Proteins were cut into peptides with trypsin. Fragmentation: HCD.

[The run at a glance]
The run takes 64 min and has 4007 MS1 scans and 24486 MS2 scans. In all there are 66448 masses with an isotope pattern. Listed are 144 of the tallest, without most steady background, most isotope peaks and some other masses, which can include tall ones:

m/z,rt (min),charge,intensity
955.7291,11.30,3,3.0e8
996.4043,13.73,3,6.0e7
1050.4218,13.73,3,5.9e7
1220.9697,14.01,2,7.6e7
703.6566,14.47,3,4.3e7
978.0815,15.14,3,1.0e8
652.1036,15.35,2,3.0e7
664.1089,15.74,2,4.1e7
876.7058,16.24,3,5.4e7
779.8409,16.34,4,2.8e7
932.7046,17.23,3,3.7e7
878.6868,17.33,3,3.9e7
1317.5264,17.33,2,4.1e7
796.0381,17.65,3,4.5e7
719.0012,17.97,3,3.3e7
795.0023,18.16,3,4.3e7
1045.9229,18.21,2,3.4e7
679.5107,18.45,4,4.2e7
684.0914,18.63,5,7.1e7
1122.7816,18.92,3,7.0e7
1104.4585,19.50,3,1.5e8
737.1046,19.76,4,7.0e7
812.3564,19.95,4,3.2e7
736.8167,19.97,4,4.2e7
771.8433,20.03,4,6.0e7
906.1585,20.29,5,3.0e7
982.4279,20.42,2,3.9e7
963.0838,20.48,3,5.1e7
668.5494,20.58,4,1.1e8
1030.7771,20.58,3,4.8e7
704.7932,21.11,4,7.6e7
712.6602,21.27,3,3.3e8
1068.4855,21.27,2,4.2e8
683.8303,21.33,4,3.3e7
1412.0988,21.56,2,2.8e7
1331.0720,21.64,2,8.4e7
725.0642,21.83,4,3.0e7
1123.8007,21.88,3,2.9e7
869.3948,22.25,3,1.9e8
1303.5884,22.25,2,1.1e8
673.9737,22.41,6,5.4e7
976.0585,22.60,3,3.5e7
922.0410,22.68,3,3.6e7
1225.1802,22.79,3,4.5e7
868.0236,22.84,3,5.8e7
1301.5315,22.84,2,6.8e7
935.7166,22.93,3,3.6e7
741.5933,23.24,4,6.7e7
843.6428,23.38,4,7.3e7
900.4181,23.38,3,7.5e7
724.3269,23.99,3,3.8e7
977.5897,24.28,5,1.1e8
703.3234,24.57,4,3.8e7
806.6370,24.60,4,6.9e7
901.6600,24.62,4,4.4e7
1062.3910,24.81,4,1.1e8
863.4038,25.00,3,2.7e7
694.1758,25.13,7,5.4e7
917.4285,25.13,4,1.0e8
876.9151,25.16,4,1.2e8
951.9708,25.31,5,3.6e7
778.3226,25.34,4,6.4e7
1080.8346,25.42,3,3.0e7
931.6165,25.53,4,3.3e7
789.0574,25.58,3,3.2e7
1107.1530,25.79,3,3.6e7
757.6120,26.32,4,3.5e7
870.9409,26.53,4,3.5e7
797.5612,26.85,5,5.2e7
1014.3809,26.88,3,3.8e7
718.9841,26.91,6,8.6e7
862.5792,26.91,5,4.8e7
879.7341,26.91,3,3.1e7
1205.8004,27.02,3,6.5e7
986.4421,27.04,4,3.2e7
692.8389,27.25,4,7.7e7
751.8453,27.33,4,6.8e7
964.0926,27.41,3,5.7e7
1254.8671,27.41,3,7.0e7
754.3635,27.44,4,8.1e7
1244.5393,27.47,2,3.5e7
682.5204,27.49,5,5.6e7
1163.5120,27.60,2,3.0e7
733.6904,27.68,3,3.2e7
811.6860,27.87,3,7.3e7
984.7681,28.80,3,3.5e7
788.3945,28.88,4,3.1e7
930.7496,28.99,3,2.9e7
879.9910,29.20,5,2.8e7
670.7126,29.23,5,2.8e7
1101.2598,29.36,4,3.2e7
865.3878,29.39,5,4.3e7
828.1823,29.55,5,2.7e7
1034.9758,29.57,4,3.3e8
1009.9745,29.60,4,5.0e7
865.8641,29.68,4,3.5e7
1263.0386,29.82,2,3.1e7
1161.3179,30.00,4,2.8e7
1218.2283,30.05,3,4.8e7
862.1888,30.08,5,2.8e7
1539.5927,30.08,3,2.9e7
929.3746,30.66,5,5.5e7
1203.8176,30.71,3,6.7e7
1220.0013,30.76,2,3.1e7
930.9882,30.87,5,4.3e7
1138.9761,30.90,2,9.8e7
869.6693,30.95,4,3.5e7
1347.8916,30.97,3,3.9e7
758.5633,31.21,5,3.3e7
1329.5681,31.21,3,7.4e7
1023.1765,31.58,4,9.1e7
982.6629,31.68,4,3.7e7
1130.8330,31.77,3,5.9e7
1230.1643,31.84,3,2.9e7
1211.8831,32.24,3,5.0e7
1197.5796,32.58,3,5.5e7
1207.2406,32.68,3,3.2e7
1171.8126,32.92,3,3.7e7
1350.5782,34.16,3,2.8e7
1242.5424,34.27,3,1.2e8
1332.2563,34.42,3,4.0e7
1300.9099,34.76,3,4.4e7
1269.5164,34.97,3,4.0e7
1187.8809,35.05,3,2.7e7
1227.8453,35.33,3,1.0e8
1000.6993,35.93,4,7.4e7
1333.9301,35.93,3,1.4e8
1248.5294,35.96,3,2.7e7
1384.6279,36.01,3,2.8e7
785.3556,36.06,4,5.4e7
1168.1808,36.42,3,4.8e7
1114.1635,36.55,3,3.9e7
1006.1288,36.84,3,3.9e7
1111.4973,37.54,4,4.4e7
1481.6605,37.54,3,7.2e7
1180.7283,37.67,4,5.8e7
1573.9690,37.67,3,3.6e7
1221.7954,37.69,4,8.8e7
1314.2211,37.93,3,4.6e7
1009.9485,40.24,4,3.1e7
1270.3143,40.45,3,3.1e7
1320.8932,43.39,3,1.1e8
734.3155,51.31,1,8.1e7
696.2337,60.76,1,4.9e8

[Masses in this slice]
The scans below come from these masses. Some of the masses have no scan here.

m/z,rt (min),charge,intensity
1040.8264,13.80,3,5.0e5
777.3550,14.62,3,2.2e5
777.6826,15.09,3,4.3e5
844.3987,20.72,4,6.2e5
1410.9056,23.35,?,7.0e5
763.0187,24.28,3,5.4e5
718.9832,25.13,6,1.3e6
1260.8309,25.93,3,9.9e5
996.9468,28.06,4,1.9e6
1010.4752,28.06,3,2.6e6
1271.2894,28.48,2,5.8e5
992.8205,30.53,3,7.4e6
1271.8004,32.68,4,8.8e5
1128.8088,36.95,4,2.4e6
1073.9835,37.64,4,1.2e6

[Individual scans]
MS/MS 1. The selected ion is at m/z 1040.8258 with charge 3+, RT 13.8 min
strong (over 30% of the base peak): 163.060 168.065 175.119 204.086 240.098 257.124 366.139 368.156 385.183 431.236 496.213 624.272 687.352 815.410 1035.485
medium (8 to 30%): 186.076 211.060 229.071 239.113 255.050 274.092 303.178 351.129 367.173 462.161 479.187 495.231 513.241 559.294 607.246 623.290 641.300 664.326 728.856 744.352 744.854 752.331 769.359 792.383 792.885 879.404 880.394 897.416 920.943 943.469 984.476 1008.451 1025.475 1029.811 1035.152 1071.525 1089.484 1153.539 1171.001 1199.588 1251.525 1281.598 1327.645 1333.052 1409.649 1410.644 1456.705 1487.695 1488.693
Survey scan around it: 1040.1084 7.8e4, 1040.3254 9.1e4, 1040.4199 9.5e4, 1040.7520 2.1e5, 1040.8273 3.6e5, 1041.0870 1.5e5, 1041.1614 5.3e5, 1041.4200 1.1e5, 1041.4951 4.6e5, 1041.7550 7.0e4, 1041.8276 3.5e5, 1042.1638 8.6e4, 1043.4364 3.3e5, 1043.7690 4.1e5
Proposed peptide: QQQQQQQQQQQQQQQQQHVTSW(diox)PGK
Assignment confidence: favoured, 80%
Assigned peaks:
b_2-18	239.113
b_2-17	240.098
b_2	257.124
b_3-18	367.173
b_3-17	368.156
b_3	385.183
b_4-18	495.231
b_4-17	496.213
b_4	513.241
b_5-18	623.290
b_5-17	624.272
b_5	641.300
y_11(2+)	664.326
b_6-17	752.331
b_6	769.359
y_13(2+)	792.383
y_13(2+) M+1	792.885
b_7-18	879.404
b_7-17	880.394
b_7	897.416
y_8	943.469
y_16(2+)	984.476
b_8-17	1008.451
b_8	1025.475
precursor-17(3+)	1035.152
precursor-17(3+) M+1	1035.485
y_9	1071.525
b_9	1153.539
y_10	1199.588
b_10	1281.598
y_11	1327.645
b_11	1409.649
b_22(2+)	1410.644
b_24(2+)	1487.695

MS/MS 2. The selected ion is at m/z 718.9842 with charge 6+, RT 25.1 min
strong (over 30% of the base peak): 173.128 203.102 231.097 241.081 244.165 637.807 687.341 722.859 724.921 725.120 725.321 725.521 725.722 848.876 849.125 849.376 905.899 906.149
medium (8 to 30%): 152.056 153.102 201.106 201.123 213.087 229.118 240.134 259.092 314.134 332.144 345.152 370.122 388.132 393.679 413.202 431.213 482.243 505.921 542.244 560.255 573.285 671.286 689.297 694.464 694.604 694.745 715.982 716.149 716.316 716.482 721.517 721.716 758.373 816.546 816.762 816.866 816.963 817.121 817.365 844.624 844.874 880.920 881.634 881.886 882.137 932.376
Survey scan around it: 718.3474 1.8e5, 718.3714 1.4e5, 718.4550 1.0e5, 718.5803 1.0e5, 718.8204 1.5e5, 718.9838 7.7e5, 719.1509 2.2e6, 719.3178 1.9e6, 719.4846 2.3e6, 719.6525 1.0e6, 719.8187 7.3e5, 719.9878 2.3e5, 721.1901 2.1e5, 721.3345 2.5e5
Proposed peptide: ATREAC(cam)PELDYFVAFSSVSC(cam)GRGNAGQSN(deam)YGFANSTMER selected as M+1
Assignment confidence: outside chance, 15%
Not ruled out: ATREAC(cam)PELDYFVAFSSVSC(cam)GRGN(deam)AGQSNYGFANSTMER selected as M+1 - outside chance, 10%; ATREAC(cam)PELDYFVAFSSVSC(cam)GRGNAGQSNYGFAN(deam)STMER selected as M+1 - outside chance, 5%
Assigned peaks, assuming the first:
b_6(2+)	345.152
b_7(2+)	393.679
b_6-18	671.286
b_6	689.297
precursor-17(6+)	715.982
precursor-17(6+) M+1	716.149
precursor-17(6+) M+2	716.316
precursor-17(6+) M+3	716.482
y_15(2+)	817.365

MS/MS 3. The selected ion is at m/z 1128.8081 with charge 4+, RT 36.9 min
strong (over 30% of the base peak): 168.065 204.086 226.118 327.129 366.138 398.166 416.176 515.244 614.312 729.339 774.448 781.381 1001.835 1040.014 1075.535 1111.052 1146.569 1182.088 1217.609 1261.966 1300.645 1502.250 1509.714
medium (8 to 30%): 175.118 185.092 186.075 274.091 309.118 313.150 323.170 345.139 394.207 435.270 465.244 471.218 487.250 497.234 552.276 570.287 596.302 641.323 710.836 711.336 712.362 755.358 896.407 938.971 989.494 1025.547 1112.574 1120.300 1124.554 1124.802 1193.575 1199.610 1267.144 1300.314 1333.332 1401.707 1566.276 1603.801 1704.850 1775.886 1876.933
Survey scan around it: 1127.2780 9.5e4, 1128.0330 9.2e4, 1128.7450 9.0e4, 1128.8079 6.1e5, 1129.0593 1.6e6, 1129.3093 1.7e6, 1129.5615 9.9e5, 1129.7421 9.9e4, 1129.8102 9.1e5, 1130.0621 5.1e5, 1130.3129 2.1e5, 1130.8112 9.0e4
Proposed peptide: EIEHVM(ox)NLGNQARAVGSTHMNEVSSRSHAIFVITVEC(cam)SER selected as M+1
Assignment confidence: outside chance, 15%
Not ruled out: EIEHVMNLGNQARAVGSTHM(ox)NEVSSRSHAIFVITVEC(cam)SER selected as M+1 - outside chance, 5%; EIEHVM(ox)NLGN(deam)QARAVGSTHMNEVSSRSHAIFVITVEC(cam)SER - outside chance, 5%; EIEHVM(ox)N(deam)LGNQARAVGSTHMNEVSSRSHAIFVITVEC(cam)SER - outside chance, 5%
Assigned peaks, assuming the first:
y_1	175.118
y_8(2+)	497.234
y_12(2+)	712.362
b_14-18(2+)	781.381
y_17(2+)	989.494
y_27(3+)	1001.835
y_27(2+)	1502.250

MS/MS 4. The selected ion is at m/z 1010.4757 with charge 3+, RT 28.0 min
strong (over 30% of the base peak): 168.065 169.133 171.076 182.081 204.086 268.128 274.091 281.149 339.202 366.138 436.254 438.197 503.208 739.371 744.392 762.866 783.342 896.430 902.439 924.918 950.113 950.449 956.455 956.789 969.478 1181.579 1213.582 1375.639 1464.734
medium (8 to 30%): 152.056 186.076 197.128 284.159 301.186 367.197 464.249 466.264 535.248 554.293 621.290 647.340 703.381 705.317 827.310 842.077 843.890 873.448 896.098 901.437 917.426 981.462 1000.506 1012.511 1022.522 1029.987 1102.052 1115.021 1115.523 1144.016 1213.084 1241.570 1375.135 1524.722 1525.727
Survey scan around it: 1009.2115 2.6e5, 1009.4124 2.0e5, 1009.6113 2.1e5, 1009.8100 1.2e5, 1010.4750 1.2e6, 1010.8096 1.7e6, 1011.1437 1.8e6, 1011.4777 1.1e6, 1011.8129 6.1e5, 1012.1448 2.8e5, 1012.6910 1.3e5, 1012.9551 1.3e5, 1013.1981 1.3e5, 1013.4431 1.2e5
Proposed peptide: LN(deam)FSNYSHVSLQNATSPVM(ox)EFWERR
Assignment confidence: outside chance, 20%
Not ruled out: LNFSNYSHVSLQN(deam)ATSPVM(ox)EFWERR - outside chance, 20%; LNFSN(deam)YSHVSLQNATSPVM(ox)EFWERR - outside chance, 5%
Assigned peaks, assuming the first:
y_7(2+)	535.248
y_12(2+)	762.866
y_18(2+)	1102.052
y_12	1524.722
y_12 M+1	1525.727

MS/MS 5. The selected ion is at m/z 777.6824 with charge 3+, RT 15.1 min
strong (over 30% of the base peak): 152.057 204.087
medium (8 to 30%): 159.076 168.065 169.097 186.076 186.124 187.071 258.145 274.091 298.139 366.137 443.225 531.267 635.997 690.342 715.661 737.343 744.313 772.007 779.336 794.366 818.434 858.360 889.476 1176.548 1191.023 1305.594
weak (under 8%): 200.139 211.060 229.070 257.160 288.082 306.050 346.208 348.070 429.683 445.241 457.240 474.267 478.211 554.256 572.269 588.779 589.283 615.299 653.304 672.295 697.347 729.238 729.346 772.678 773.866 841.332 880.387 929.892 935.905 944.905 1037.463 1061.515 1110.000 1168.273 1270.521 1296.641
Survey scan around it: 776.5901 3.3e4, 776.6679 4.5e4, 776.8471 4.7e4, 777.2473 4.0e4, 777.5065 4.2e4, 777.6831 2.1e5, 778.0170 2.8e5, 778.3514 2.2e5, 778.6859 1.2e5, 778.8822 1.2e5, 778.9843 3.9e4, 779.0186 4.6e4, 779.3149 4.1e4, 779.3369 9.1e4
Proposed peptide: ADAGKDAN(deam)NPAEDGDAKTDQAQK
Assignment confidence: probable, 90%
Assigned peaks:
a_2	159.076
internal-PA	169.097
internal-GK	186.124
b_2	187.071
internal-AK	200.139
y_2-18	257.160
y_2-17	258.145
internal-DGD	288.082
internal-PAE	298.139
y_3	346.208
b_9(2+)	429.683
b_5	443.225
y_8(2+)	445.241
y_4-17	457.240
y_4	474.267
b_10(2+)	478.211
y_10(2+)	531.267
y_5-17	572.269
y_11(2+)	588.779
y_11(2+) M+1	589.283
y_12(2+)	653.304
y_6	690.342
y_21(3+)	715.661
y_14(2+)	737.343
b_8	744.313
precursor-17(3+)	772.007
y_15(2+)	794.366
y_7	818.434
b_9-17	841.332
b_9	858.360
y_8	889.476
y_18-18(2+)	935.905
y_18(2+)	944.905
y_20(2+)	1037.463
y_10	1061.515
y_11	1176.548
b_13	1270.521
y_12	1305.594

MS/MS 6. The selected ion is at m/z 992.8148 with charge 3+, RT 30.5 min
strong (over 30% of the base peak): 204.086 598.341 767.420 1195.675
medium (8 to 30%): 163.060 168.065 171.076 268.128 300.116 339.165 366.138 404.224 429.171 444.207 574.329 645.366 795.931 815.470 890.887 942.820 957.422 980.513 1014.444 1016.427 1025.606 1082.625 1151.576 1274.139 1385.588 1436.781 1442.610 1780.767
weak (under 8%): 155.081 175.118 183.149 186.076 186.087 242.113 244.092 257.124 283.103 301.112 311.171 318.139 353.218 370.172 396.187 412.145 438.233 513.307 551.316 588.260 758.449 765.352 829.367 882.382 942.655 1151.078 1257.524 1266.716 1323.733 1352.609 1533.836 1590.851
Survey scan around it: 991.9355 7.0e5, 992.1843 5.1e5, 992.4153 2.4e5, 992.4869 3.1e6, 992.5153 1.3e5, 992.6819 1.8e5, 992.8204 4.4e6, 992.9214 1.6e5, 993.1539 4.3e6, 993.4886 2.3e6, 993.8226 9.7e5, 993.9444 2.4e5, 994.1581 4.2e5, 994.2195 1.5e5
Proposed peptide: GDAGQPGEKGS(ph)PGAQGPPGAPGPLGIAGITGAR selected as M+1
Assignment confidence: probable, 90%
Assigned peaks:
y_1	175.118
b_3	244.092
internal-AGQ	257.124
b_4-18	283.103
b_4	301.112
y_4	404.224
b_5-17	412.145
b_5	429.171
y_11(2+)	513.307
y_6	574.329
y_7	645.366
y_8	758.449
y_9	815.470
y_11	1025.606
y_12	1082.625
y_28(2+)	1274.139

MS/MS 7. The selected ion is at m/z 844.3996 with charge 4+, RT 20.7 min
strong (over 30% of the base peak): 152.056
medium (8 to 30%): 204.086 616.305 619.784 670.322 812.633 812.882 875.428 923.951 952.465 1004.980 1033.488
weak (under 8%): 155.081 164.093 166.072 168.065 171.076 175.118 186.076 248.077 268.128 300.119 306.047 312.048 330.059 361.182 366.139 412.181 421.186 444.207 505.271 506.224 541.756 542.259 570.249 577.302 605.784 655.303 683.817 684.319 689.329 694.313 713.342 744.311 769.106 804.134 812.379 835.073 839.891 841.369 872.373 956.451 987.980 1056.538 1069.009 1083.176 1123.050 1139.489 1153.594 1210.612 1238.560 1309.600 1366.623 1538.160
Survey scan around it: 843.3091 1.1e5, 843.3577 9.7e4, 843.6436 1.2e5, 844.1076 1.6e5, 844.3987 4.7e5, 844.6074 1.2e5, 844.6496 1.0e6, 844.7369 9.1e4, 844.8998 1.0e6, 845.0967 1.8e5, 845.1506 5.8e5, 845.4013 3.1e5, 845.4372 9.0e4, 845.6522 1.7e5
Proposed peptide: unknown

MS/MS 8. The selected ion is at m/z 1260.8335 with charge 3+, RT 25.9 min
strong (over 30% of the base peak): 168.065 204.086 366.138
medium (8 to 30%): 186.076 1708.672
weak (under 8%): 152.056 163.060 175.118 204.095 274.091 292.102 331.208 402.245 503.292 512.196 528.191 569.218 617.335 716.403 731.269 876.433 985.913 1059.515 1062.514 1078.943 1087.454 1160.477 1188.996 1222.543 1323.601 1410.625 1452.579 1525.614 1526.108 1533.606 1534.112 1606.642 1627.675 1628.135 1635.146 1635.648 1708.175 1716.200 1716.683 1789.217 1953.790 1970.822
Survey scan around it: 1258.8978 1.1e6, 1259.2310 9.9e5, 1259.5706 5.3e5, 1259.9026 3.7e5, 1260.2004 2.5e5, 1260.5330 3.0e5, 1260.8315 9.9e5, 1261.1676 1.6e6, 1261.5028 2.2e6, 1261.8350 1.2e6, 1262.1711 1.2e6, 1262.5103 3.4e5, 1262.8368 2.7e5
Proposed peptide: no peptide assigned

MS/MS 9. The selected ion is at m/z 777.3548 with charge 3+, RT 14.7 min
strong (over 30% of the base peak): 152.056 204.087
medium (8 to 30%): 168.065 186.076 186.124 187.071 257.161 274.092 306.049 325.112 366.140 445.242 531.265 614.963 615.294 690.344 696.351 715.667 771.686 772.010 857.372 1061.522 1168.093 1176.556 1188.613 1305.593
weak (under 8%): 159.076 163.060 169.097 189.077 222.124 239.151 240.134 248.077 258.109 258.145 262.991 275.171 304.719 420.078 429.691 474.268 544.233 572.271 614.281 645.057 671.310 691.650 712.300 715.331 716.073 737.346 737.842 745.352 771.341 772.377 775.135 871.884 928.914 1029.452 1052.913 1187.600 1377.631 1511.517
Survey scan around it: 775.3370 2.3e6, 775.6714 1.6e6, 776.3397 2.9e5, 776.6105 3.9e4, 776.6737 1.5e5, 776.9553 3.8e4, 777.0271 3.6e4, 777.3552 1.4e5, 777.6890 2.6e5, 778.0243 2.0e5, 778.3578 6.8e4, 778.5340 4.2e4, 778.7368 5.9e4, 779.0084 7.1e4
Compared with scan 5, the neutral mass is about 0.98 Da lighter. The peaks in common include scan 5's y_4, y_6, y_8(2+), y_10, y_10(2+), y_11, y_12 and y_14(2+). Shifted by that mass, divided by the ion's charge: scan 5's b_9 to 857.372, y_21(3+) to 715.331.
Proposed peptide: ADAGKDANNPAEDGDAKTDQAQK
Assignment confidence: probable, 90%
Assigned peaks:
a_2	159.076
b_2	187.071
y_2-18	257.161
b_3	258.109
y_2-17	258.145
y_2	275.171
y_8(2+)	445.242
y_4	474.268
y_10(2+)	531.265
y_5-17	572.271
y_6	690.344
y_20(3+)	691.650
y_21(3+)	715.331
y_14(2+)	737.346
y_14(2+) M+1	737.842
precursor-17(3+)	771.686
b_9	857.372
y_10	1061.522
y_11	1176.556
y_12	1305.593

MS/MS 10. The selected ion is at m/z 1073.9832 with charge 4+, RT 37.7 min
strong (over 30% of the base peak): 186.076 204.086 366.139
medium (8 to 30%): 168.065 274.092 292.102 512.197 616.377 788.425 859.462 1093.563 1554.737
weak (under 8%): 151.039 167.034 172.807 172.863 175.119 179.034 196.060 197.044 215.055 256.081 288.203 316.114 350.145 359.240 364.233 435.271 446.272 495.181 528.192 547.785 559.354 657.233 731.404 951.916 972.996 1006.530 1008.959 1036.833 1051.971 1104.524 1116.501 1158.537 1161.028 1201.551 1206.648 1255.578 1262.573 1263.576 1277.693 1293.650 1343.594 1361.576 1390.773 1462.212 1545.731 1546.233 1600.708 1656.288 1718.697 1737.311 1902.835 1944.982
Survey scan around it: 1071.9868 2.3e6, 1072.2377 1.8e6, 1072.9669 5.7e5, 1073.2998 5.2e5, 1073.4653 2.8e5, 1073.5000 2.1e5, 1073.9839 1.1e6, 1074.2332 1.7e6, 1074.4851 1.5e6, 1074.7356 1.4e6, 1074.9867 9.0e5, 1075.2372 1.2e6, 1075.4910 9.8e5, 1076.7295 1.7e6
Proposed peptide: unknown

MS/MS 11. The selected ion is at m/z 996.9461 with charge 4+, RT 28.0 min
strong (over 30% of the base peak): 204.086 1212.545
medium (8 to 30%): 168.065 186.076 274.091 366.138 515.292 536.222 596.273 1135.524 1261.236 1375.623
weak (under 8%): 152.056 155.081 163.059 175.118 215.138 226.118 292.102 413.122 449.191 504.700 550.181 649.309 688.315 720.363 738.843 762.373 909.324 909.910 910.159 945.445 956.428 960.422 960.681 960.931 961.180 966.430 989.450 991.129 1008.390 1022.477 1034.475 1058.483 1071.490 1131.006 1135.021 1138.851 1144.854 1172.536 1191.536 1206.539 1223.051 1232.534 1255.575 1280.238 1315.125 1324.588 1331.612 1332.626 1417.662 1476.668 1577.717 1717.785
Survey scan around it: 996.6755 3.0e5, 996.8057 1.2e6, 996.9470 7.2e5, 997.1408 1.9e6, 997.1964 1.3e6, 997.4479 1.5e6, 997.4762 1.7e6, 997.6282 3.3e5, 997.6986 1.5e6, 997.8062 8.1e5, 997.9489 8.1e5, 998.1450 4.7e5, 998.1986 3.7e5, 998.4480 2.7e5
Proposed peptide: no peptide assigned

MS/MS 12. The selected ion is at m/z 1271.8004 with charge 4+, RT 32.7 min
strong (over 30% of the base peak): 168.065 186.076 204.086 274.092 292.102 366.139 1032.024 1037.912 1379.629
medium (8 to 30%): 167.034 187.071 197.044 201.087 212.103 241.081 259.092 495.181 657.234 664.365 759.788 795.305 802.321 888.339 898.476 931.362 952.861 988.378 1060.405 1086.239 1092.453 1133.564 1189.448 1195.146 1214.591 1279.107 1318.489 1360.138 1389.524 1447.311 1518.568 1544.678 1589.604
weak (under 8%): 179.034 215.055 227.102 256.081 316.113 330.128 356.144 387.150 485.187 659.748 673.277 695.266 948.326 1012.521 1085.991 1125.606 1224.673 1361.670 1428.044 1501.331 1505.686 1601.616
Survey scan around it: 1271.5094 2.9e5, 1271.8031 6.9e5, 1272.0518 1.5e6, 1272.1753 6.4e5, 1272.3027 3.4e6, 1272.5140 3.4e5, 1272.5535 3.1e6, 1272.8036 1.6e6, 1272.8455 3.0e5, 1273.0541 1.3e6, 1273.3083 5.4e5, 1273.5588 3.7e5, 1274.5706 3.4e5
Proposed peptide: no confident match

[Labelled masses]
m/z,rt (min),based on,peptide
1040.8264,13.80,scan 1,QQQQQQQQQQQQQQQQQHVTSW(diox)PGK (uncertain)
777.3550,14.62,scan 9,ADAGKDANNPAEDGDAKTDQAQK
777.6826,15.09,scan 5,ADAGKDAN(deam)NPAEDGDAKTDQAQK
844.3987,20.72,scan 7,no label
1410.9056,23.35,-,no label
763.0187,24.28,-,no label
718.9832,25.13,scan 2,ATREAC(cam)PELDYFVAFSSVSC(cam)GRGNAGQSN(deam)YGFANSTMER selected as M+1 (only a guess)
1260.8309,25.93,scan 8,no label
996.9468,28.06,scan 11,no label
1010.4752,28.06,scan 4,LN(deam)FSNYSHVSLQNATSPVM(ox)EFWERR (only a guess)
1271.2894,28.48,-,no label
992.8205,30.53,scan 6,GDAGQPGEKGS(ph)PGAQGPPGAPGPLGIAGITGAR selected as M+1
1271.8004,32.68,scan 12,no label
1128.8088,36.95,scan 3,EIEHVM(ox)NLGNQARAVGSTHMNEVSSRSHAIFVITVEC(cam)SER selected as M+1 (only a guess)
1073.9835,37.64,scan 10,no label